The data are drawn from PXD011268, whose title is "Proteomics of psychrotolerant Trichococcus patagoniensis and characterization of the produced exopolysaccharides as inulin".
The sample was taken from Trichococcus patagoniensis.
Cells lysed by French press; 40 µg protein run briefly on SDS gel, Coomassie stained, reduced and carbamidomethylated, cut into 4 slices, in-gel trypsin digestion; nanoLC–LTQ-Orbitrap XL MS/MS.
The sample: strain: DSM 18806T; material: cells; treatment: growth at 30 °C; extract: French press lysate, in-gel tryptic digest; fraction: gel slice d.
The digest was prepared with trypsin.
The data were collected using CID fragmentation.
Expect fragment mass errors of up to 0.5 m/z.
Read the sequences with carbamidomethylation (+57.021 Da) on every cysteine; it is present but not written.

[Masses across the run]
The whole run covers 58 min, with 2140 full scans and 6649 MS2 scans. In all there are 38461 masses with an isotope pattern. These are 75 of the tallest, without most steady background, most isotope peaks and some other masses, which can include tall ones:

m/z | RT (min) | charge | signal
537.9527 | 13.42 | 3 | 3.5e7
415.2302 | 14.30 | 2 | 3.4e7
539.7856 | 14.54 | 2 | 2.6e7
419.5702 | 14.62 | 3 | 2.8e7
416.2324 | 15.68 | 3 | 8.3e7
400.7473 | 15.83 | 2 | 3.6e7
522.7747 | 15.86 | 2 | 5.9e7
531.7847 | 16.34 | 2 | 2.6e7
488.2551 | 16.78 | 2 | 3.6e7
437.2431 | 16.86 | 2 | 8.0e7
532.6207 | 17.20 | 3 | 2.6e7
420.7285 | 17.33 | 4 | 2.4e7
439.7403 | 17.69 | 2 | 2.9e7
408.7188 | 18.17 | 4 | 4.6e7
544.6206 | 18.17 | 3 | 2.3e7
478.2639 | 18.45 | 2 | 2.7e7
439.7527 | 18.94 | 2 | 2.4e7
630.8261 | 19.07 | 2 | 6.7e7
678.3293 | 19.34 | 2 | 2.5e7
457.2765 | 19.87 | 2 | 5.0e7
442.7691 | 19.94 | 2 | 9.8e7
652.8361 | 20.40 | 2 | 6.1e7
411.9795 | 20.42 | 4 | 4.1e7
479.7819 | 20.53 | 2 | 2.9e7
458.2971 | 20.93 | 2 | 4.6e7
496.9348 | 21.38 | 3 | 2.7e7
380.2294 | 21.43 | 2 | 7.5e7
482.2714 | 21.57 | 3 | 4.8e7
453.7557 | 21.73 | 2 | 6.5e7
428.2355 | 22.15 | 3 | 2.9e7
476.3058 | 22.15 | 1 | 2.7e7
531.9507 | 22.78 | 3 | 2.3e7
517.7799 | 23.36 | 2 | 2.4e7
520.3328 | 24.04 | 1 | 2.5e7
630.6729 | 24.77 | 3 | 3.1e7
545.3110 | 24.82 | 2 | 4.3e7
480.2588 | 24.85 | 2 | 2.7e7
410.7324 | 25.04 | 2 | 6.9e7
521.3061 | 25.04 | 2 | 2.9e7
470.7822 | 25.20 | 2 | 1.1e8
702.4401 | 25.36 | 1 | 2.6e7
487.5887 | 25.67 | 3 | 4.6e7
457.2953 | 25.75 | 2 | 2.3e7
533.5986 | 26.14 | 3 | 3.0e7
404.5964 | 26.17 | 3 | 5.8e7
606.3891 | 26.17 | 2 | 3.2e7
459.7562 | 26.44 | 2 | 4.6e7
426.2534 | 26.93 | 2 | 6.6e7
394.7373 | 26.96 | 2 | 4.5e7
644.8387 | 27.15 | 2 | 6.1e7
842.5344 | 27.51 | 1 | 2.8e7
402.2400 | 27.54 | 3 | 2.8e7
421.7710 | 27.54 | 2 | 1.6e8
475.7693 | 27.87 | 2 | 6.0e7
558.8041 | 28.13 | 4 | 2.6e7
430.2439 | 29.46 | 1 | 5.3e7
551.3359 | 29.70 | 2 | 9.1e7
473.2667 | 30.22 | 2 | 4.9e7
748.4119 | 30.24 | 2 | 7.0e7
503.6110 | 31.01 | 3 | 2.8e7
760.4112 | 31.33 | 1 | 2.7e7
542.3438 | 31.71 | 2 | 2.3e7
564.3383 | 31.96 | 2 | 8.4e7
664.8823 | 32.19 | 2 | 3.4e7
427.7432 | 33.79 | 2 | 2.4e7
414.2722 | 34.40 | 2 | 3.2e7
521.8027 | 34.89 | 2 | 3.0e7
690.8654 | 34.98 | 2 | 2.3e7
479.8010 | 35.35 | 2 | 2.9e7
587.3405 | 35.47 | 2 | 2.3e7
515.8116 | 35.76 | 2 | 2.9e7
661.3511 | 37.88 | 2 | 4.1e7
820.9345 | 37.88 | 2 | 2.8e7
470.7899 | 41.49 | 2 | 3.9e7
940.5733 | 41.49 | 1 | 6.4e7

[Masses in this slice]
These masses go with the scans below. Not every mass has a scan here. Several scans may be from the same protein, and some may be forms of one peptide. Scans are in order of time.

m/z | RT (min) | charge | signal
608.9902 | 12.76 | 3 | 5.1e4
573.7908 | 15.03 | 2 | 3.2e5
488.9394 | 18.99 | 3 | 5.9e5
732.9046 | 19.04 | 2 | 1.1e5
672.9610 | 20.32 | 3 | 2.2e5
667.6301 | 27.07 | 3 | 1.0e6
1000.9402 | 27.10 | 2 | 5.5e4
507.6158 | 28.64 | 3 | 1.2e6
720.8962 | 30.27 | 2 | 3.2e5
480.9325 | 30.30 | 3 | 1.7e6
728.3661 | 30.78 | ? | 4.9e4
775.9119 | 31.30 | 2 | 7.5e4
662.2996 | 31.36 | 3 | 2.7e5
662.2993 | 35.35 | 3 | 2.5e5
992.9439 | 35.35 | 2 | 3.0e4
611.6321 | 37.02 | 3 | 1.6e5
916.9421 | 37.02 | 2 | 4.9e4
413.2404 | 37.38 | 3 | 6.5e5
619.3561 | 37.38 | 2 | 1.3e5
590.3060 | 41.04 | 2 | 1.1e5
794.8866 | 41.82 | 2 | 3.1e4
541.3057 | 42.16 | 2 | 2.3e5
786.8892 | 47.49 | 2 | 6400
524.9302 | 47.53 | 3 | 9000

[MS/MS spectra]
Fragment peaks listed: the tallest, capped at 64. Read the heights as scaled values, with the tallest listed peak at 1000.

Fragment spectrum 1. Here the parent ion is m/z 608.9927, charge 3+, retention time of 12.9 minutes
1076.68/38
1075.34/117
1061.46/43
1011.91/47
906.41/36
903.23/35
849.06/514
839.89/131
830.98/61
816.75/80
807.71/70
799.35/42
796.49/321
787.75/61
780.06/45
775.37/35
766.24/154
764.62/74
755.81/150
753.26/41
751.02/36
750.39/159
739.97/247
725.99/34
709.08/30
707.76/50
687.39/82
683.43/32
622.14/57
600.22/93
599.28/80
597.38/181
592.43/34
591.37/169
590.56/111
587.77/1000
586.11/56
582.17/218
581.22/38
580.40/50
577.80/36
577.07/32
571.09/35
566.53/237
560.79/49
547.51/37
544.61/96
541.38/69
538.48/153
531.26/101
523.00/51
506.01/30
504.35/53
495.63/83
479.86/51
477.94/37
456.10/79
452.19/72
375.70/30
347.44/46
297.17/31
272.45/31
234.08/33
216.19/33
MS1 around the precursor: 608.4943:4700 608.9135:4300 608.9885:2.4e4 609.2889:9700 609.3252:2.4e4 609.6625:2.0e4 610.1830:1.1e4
Assignments: y2 +SK (234.08), y9 (1075.34), y9^2+ (538.48), y12^2+ +GLK (687.39), y13^2+ +H (755.81), y15^2+ +GE (849.06), y15^3+ (566.53), b4 (452.19), b6 +GL (622.14), b7 +K (750.39), b12^2+ (683.43), b13^2+ +I (739.97), b14^2+ +I (796.49), b14^3+ (531.26), b15^2+ or y15-H2O^2+ (839.89)
Peptide: KGEHGLKPENM[+15.9949]QIISK
Estimated probability: 0.99
From: Uncharacterized protein (C8U37_106103, A0A2T5IMC7)

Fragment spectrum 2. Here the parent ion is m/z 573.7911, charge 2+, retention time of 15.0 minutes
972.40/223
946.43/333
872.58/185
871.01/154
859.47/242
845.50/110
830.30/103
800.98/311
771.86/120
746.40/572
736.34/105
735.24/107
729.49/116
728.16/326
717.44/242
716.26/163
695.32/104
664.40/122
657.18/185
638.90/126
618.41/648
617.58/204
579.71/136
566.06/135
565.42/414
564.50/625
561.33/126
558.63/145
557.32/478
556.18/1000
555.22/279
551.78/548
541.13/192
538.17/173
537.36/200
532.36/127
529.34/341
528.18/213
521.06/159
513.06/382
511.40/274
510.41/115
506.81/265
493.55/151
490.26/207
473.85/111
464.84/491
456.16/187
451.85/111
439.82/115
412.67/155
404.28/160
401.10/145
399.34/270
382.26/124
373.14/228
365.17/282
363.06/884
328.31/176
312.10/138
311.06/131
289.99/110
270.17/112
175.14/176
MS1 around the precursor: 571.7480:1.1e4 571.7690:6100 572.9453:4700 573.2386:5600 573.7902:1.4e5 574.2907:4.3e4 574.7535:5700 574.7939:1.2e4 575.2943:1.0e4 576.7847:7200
Assignments: y1 +R (175.14), y4 +AED (490.26), y5 +Q (618.41), y6 +Q (746.40), y7 +I (859.47), y8 +S (946.43), y8^2+ (473.85), b5 (529.34), b3-H2O (270.17), b5-H2O (511.40), parent-H2O^2+ (564.50)
Peptide: LSSIQQAEDR
Estimated probability: 0.99
From: Carbamoyl-phosphate synthase large subunit (C8U37_11389, A0A2T5IIM5)

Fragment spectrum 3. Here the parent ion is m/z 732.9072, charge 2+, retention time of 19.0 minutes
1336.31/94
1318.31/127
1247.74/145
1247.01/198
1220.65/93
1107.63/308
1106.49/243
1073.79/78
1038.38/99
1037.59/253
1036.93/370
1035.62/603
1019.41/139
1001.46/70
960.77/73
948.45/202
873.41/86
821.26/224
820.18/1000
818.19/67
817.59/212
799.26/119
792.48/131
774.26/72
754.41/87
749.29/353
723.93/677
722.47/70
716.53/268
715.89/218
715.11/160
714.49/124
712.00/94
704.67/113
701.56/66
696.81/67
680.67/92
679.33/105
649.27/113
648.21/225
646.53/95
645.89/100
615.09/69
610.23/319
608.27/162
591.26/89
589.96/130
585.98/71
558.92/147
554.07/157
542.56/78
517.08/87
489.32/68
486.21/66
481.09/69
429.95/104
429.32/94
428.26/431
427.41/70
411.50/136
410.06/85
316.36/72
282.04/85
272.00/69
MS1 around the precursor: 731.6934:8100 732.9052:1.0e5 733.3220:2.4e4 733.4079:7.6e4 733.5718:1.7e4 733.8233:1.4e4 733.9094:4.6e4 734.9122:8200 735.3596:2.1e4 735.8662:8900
Assignments: y4 (428.26), y5 +Y (591.26), y6 +G (648.21), y7 +T (749.29), y8 +A (820.18), y9 +K (948.45), y10 +S (1035.62), y11 +A (1106.49), y11^2+ (554.07), y12^2+ +L (610.23), y13^2+ +A (645.89), b5 (429.95), b6 +S (517.08), b8 +KA (716.53), b11 +TGY (1037.59), b13 +PI (1247.74), b9-H2O (799.26), b11-H2O (1019.41), a6 (489.32), parent-H2O^2+ (723.93), y4 13C (429.32), y6 13C (649.27), y8 13C (821.26)
Peptide: SSALASKATGYPIAK
Estimated probability: 0.99
From: Carbamoyl-phosphate synthase large subunit (C8U37_11389, A0A2T5IIM5)

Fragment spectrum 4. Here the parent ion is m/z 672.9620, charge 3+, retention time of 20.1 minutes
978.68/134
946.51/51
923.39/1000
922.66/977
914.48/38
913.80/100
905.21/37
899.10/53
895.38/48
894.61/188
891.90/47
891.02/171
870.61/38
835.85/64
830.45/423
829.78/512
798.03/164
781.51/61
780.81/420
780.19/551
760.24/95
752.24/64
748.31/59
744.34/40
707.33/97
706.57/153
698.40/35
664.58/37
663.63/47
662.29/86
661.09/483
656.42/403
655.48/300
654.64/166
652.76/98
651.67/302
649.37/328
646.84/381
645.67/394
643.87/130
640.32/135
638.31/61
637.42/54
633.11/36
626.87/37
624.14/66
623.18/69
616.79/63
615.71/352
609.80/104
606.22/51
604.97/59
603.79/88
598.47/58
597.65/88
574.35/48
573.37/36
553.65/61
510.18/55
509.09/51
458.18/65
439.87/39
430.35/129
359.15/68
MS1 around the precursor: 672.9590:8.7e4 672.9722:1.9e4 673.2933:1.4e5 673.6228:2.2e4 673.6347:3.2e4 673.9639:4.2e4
Assignments: y5 (623.18), y6 +E (752.24), y10^2+ (597.65), y13^2+ +M[+31.9898]AM (780.19), y14^2+ +V (829.78), y15^2+ +E (894.61), y16^2+ +G (923.39), y16^3+ (615.71), y17^3+ +T (649.37), b4 (359.15), b5 +V (458.18)
Peptide: ATGEVM[+31.9898]AMGHTFEESM[+15.9949]LK
Estimated probability: 0.75
Other possibilities: ATGEVMAM[+31.9898]GHTFEESM[+15.9949]LK, 0.15
The doubt is over which residue is modified.
From: Carbamoyl-phosphate synthase large subunit (C8U37_11389, A0A2T5IIM5)

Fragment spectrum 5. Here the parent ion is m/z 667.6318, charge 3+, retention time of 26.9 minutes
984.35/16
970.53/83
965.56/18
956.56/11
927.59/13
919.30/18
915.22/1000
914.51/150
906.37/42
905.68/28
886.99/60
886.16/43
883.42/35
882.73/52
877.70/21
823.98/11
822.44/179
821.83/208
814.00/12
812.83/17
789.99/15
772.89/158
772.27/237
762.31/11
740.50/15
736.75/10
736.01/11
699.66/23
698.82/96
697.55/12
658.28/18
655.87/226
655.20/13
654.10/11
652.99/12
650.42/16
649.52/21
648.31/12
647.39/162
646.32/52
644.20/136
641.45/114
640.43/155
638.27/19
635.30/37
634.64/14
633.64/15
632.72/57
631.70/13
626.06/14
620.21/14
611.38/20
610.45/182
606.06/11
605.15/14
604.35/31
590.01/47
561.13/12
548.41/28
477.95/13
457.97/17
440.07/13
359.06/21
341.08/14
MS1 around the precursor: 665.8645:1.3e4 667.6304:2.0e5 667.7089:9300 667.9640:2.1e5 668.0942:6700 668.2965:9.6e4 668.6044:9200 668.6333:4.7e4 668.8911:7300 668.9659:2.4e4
Assignments: y7 (883.42), y10^2+ +GHT (590.01), y12^2+ +AM[+15.9949] (698.82), y13^2+ +M[+15.9949] (772.27), y14^2+ +V (821.83), y14^3+ (548.41), y16^2+ +GE (915.22), y16^3+ (610.45), y17^3+ +T (644.20), b4 (359.06)
Peptide: ATGEVM[+15.9949]AM[+15.9949]GHTFEESMLK
Estimated probability: 0.99
From: Carbamoyl-phosphate synthase large subunit (C8U37_11389, A0A2T5IIM5)

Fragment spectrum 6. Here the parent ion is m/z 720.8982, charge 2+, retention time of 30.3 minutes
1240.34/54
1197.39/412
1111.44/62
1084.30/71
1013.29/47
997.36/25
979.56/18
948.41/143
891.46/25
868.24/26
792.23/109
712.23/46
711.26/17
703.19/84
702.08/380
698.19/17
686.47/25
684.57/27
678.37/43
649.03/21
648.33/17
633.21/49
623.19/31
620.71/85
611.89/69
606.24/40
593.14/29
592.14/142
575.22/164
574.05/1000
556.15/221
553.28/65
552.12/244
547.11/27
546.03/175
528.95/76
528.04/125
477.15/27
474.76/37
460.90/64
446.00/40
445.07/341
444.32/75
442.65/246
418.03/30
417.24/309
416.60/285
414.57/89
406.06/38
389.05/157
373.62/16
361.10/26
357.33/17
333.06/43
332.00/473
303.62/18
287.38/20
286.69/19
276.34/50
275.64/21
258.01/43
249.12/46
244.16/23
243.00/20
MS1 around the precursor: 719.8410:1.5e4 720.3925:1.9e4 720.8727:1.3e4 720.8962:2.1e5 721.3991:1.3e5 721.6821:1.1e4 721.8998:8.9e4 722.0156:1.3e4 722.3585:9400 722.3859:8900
Assignments: y2 +PK (244.16), y6 (678.37), y7 +N (792.23), y8 +V (891.46), y9 +G (948.41), y10 +Y (1111.44), y10^2+ (556.15), y11 +E (1240.34), y11^2+ (620.71), b6 (649.03), b9 +NHL (1013.29), b10 +A (1084.30), b11 +L (1197.39)
Peptide: SLEYGVNHLALPK
Estimated probability: 0.99
From: Carbamoyl-phosphate synthase large subunit (C8U37_11389, A0A2T5IIM5)

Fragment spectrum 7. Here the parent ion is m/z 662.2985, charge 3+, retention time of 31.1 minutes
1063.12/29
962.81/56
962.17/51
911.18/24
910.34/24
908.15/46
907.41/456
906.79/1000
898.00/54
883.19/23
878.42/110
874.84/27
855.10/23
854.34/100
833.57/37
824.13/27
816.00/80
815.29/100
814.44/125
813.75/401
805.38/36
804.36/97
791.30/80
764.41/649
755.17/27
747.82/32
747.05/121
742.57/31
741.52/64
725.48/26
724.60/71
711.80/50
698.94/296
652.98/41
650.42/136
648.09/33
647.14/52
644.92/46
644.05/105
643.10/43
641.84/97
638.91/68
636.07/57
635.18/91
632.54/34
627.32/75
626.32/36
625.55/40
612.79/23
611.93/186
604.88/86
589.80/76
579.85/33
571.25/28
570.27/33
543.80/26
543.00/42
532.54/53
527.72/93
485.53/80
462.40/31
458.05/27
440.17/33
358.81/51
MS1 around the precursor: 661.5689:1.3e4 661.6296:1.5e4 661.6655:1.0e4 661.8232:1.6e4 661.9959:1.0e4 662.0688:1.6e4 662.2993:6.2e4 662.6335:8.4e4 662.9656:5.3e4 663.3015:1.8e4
Relative to scan 5, this peptide measures about 16.00 Da lighter. The peaks in common include scan 5's y10^2+ and y12^2+. Moved by the same mass, divided by the ion's charge: that scan's y13^2+ to 764.41, y14^2+ to 813.75, y16^2+ to 906.79.
Assignments: y10^2+ (589.80), y12^2+ +AM[+15.9949] (698.94), y13^2+ +M (764.41), y14^2+ +V (813.75), y15^2+ +E (878.42), y16^2+ +G (906.79), b5-H2O (440.17), b16-H2O^2+ (854.34)
Peptide: ATGEVMAM[+15.9949]GHTFEESMLK
Estimated probability: 0.70
Other possibilities: ATGEVMAMGHTFEESM[+15.9949]LK, 0.20; none of these, 0.10
The doubt is over which residue is modified.
From: Carbamoyl-phosphate synthase large subunit (C8U37_11389, A0A2T5IIM5)

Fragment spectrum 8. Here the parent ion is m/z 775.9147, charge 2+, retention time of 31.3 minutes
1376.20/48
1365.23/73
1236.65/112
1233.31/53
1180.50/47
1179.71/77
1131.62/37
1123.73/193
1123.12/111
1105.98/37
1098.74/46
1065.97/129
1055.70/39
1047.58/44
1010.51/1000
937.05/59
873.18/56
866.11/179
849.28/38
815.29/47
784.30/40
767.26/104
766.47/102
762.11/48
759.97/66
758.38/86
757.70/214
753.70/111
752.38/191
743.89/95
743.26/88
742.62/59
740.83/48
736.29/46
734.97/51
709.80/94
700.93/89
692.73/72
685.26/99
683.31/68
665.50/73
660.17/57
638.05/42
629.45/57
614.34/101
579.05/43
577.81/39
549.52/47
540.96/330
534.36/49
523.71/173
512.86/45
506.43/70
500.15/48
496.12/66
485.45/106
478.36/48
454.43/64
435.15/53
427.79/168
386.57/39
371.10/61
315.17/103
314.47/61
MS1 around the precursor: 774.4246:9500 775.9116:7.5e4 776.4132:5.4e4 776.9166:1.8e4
Assignments: y3 +PVR (371.10), y4 +N (485.45), y5 +E (614.34), y6 +A (685.26), y7 +V (784.30), y9 +PE (1010.51), y10 +L (1123.73), y11 +I (1236.65), y12^2+ +E (683.31), b3 +NAE (315.17), b5 +IL (540.96), y13-H2O^2+ (709.80), b8-NH3 (849.28)
Peptide: NAEILPEVAENPVR
Estimated probability: 0.99
From: Uncharacterized protein (C8U37_106103, A0A2T5IMC7)

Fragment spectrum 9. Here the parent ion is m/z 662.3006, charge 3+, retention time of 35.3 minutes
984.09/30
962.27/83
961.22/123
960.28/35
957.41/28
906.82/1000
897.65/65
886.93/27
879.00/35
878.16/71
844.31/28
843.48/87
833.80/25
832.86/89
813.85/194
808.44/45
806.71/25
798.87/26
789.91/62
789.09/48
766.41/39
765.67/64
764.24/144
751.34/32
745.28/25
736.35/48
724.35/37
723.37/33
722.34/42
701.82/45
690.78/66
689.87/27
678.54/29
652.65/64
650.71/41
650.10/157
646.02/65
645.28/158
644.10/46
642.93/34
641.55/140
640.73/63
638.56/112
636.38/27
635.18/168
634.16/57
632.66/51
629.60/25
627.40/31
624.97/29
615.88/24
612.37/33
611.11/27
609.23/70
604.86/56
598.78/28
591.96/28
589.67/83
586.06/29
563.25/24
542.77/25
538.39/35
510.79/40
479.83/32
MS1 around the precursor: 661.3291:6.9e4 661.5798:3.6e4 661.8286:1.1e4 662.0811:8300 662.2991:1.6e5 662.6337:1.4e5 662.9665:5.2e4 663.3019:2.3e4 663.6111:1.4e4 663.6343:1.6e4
Against scan 5, the neutral mass is about 15.99 Da lighter. Recurring here: scan 5's y10^2+. Shifted by that mass, divided by the ion's charge: scan 5's y13^2+ to 764.24, y14^2+ to 813.85, y16^2+ to 906.82.
Assignments: y6 (736.35), y10^2+ (589.67), y13^2+ +M[+15.9949]AM (764.24), y14^2+ +V (813.85), y16^2+ +GE (906.82)
Peptide: ATGEVM[+15.9949]AMGHTFEESMLK
Estimated probability: 0.95
From: Carbamoyl-phosphate synthase large subunit (C8U37_11389, A0A2T5IIM5)

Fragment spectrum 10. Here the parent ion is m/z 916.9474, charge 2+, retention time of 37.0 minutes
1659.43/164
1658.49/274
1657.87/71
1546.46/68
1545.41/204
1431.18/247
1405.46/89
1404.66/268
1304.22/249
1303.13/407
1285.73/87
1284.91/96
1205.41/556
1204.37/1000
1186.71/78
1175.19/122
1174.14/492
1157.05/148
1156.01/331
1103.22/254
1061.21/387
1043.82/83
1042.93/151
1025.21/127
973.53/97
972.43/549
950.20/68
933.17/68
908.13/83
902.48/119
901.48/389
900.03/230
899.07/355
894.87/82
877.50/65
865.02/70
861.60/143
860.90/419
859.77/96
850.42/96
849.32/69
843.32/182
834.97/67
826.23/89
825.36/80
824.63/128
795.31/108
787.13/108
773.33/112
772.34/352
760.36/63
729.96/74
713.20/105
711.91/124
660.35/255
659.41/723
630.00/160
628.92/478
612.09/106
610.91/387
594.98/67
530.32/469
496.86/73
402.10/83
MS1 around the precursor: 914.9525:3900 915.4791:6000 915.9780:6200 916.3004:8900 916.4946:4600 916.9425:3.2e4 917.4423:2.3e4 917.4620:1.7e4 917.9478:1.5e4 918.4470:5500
Assignments: y3 +NIR (402.10), y4 +Q (530.32), y5 +E (659.41), y6 +I (772.34), y7 +E (901.48), y8 +A (972.43), y9 +M (1103.22), y10 +T (1204.37), y12 +TV (1404.66), y14^2+ +GQ (795.31), b6 (628.92), b7 +T (729.96), b8 +M (860.90), b10 +AE (1061.21), b11 +I (1174.14), b13 +EQ (1431.18), b14 +N (1545.41), b15 +I (1658.49), y15-H2O^2+ (850.42), b6-H2O (610.91), b7-H2O (711.91), b7-NH3 (713.20), b6 13C (630.00), y5 13C (660.35), y6 13C (773.33), y7 13C (902.48), y8 13C (973.53), b11 13C (1175.19), y10 13C (1205.41), y12 13C (1405.46), b14 13C (1546.46), b15 13C (1659.43)
Peptide: DQGQTVTMAEIEQNIR
Estimated probability: 0.99
From: Carbamoyl-phosphate synthase large subunit (C8U37_11389, A0A2T5IIM5)

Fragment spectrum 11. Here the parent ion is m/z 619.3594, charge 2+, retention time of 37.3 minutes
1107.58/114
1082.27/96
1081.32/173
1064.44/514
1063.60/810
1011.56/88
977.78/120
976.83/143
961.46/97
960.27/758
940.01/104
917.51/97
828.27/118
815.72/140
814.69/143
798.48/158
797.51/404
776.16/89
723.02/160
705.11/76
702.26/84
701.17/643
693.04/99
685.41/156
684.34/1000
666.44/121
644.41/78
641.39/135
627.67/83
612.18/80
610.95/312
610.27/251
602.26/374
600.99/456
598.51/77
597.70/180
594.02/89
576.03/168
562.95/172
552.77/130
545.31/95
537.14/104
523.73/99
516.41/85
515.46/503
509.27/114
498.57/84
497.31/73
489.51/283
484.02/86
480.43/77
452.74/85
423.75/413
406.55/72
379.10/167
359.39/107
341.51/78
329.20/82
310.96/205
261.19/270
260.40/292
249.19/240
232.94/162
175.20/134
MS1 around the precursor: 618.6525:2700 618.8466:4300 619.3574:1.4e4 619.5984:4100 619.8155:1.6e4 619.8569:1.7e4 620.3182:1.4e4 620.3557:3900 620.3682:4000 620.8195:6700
Assignments: y1 +R (175.20), y4 +ALR (515.46), y5 +E (644.41), y6 +G (701.17), y9^2+ +FYL (562.95), b4 (537.14), b9 (1063.60), y4-H2O (497.31), y8-H2O^2+ (480.43), y9-NH3 (1107.58), b6-H2O (705.11), b7-H2O (776.16), a2 (232.94), a4 (509.27), parent-H2O^2+ (610.27), y4 13C (516.41), y6 13C (702.26), b9 13C (1064.44)
Peptide: LFYLGEALRR
Estimated probability: 0.99
From: Carbamoyl-phosphate synthase large subunit (C8U37_11389, A0A2T5IIM5)

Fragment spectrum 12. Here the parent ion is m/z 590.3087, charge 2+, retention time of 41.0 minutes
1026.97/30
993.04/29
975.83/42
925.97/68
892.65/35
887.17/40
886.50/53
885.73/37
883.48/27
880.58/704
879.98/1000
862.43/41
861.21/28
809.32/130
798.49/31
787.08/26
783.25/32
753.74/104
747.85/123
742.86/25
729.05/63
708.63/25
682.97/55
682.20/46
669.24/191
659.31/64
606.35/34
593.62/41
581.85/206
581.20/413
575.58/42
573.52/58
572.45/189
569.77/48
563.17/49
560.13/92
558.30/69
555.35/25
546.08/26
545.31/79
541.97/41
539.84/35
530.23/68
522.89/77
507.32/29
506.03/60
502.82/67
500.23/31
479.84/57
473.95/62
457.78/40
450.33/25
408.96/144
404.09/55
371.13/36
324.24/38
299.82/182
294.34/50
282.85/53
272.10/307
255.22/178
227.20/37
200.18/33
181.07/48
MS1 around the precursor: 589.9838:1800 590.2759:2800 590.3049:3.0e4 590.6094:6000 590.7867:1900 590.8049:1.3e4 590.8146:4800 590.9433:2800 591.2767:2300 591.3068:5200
Assignments: y3 +DFK (408.96), y7 (809.32), y8 +A (879.98), b2 +WI (299.82), b3 +A (371.13), b6-H2O (682.20), a2 (272.10), parent-H2O^2+ (581.20)
Peptide: WIATDLADFK
Estimated probability: 0.99
From: Uncharacterized protein (C8U37_106103, A0A2T5IMC7)

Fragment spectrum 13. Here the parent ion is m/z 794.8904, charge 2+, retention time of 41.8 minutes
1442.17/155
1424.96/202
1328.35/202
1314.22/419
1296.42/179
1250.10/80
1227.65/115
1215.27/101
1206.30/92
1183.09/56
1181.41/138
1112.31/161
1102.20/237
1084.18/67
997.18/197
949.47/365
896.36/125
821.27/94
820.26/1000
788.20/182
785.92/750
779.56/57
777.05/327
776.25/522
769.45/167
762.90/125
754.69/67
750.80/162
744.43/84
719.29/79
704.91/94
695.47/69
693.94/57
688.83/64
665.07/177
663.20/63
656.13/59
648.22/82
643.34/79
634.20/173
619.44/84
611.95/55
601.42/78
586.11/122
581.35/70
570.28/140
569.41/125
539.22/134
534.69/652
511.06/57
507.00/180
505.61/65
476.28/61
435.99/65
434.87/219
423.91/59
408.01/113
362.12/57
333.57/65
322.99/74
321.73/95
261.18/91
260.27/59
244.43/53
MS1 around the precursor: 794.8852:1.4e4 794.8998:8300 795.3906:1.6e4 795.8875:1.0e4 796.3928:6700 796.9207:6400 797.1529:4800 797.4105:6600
Assignments: y5 (634.20), y6 +W (820.26), y7 +E (949.47), y8 +Y (1112.31), y10 +TD (1328.35), y10^2+ (665.07), b2 +LF (261.18), b3 +T (362.12), b8 (1102.20), b9 +L (1215.27), b10 +V (1314.22), b8-H2O (1084.18), b10-H2O (1296.42), a5 (611.95), parent-H2O^2+ (785.92), y6 13C (821.27)
Peptide: LFTDYEWM[+15.9949]LVQK
Estimated probability: 0.99
From: Uncharacterized protein (C8U37_106103, A0A2T5IMC7)

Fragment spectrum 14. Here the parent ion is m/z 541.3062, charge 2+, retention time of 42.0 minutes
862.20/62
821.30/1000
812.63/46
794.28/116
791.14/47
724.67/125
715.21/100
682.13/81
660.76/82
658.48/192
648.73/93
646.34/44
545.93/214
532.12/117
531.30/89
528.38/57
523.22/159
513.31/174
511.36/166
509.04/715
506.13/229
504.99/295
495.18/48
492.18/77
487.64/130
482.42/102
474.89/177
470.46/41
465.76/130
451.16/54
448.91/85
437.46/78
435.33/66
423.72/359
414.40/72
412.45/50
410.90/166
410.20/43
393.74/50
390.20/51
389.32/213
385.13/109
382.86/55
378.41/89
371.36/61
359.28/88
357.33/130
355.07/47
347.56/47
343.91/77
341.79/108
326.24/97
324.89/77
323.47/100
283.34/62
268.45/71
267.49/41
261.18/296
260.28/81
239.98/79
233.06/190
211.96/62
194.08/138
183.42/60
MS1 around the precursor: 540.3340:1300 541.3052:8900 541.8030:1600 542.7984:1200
Assignments: y3 +ALR (359.28), y6 +LGE (658.48), y7 +Y (821.30), b2 +LF (261.18), b7 (794.28), a2 (233.06), parent-H2O^2+ (532.12)
Peptide: LFYLGEALR
Estimated probability: 0.25
Other possibilities: none of these, 0.75
From: Carbamoyl-phosphate synthase large subunit (C8U37_11389, A0A2T5IIM5), if the peptide is right

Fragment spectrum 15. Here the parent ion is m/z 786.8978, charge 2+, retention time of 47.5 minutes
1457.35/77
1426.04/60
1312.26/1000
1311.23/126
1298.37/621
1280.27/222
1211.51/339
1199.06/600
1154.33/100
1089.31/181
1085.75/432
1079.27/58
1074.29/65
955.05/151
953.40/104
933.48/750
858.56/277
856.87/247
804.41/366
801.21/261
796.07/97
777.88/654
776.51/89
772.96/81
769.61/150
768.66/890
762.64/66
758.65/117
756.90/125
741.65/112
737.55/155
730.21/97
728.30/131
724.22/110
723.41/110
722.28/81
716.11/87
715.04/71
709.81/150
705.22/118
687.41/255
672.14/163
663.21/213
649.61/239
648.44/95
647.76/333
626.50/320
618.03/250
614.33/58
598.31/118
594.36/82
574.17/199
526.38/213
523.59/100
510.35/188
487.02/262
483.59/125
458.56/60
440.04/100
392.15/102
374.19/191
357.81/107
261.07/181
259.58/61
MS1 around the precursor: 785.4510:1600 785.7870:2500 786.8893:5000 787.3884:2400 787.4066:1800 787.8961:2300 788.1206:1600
Compared with scan 13, this peptide measures about 15.99 Da lighter. Recurring here: that scan's b2. Shifted by that mass: scan 13's b9 to 1199.06, b10 to 1298.37, y5 to 618.03, y6 to 804.41, y7 to 933.48.
Assignments: y3 +VQK (374.19), y4 +L (487.02), y5 +M (618.03), y6 +W (804.41), y7 +E (933.48), y9 +DY (1211.51), y10 +T (1312.26), y11^2+ +F (730.21), b2 +LF (261.07), b7 (955.05), b9 +ML (1199.06), b10 +V (1298.37), y8-NH3 (1079.27), y10-H2O^2+ (647.76), b10-H2O (1280.27), parent-H2O^2+ (777.88)
Peptide: LFTDYEWMLVQK
Estimated probability: 0.99
From: Uncharacterized protein (C8U37_106103, A0A2T5IMC7)

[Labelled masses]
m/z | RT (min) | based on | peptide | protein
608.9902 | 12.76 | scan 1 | KGEHGLKPENM[+15.9949]QIISK | Uncharacterized protein (A0A2T5IMC7)
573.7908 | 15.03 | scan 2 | LSSIQQAEDR | Carbamoyl-phosphate synthase large subunit (A0A2T5IIM5)
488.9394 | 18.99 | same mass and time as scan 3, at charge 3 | SSALASKATGYPIAK | Carbamoyl-phosphate synthase large subunit (A0A2T5IIM5)
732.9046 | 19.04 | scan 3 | SSALASKATGYPIAK | Carbamoyl-phosphate synthase large subunit (A0A2T5IIM5)
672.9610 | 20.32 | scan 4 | ATGEVM[+31.9898]AMGHTFEESM[+15.9949]LK (site uncertain) | Carbamoyl-phosphate synthase large subunit (A0A2T5IIM5)
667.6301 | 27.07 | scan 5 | ATGEVM[+15.9949]AM[+15.9949]GHTFEESMLK | Carbamoyl-phosphate synthase large subunit (A0A2T5IIM5)
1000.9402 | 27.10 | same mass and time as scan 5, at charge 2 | ATGEVM[+15.9949]AM[+15.9949]GHTFEESMLK | Carbamoyl-phosphate synthase large subunit (A0A2T5IIM5)
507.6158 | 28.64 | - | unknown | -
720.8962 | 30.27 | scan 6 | SLEYGVNHLALPK | Carbamoyl-phosphate synthase large subunit (A0A2T5IIM5)
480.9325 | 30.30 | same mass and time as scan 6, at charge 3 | SLEYGVNHLALPK | Carbamoyl-phosphate synthase large subunit (A0A2T5IIM5)
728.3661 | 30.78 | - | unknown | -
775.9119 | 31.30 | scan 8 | NAEILPEVAENPVR | Uncharacterized protein (A0A2T5IMC7)
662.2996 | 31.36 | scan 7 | ATGEVMAM[+15.9949]GHTFEESMLK (site uncertain) | Carbamoyl-phosphate synthase large subunit (A0A2T5IIM5)
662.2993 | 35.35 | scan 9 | ATGEVM[+15.9949]AMGHTFEESMLK | Carbamoyl-phosphate synthase large subunit (A0A2T5IIM5)
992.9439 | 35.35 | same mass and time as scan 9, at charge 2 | ATGEVM[+15.9949]AMGHTFEESMLK | Carbamoyl-phosphate synthase large subunit (A0A2T5IIM5)
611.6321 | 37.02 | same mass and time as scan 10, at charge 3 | DQGQTVTMAEIEQNIR | Carbamoyl-phosphate synthase large subunit (A0A2T5IIM5)
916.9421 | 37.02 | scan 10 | DQGQTVTMAEIEQNIR | Carbamoyl-phosphate synthase large subunit (A0A2T5IIM5)
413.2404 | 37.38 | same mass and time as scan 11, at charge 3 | LFYLGEALRR | Carbamoyl-phosphate synthase large subunit (A0A2T5IIM5)
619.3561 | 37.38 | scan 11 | LFYLGEALRR | Carbamoyl-phosphate synthase large subunit (A0A2T5IIM5)
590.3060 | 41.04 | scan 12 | WIATDLADFK | Uncharacterized protein (A0A2T5IMC7)
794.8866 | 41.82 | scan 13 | LFTDYEWM[+15.9949]LVQK | Uncharacterized protein (A0A2T5IMC7)
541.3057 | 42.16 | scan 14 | LFYLGEALR (only a guess) | Carbamoyl-phosphate synthase large subunit (A0A2T5IIM5), if the peptide is right
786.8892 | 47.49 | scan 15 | LFTDYEWMLVQK | Uncharacterized protein (A0A2T5IMC7)
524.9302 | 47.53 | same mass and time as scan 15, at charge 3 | LFTDYEWMLVQK | Uncharacterized protein (A0A2T5IMC7)

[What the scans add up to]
- Scans 1, 8, 12, 13 and 15: 4 peptides of Uncharacterized protein (C8U37_106103, A0A2T5IMC7). These scans cover residues 40-67, 71-84 and 97-106 of its 178 residues.
- Scans 2, 3, 4, 5, 6, 7, 9, 10 and 11: 6 peptides of Carbamoyl-phosphate synthase large subunit (C8U37_11389, A0A2T5IIM5). These scans cover residues 120-129, 306-320, 378-395, 399-427 and 434-443 of its 483 residues. Scan 14 may belong here too.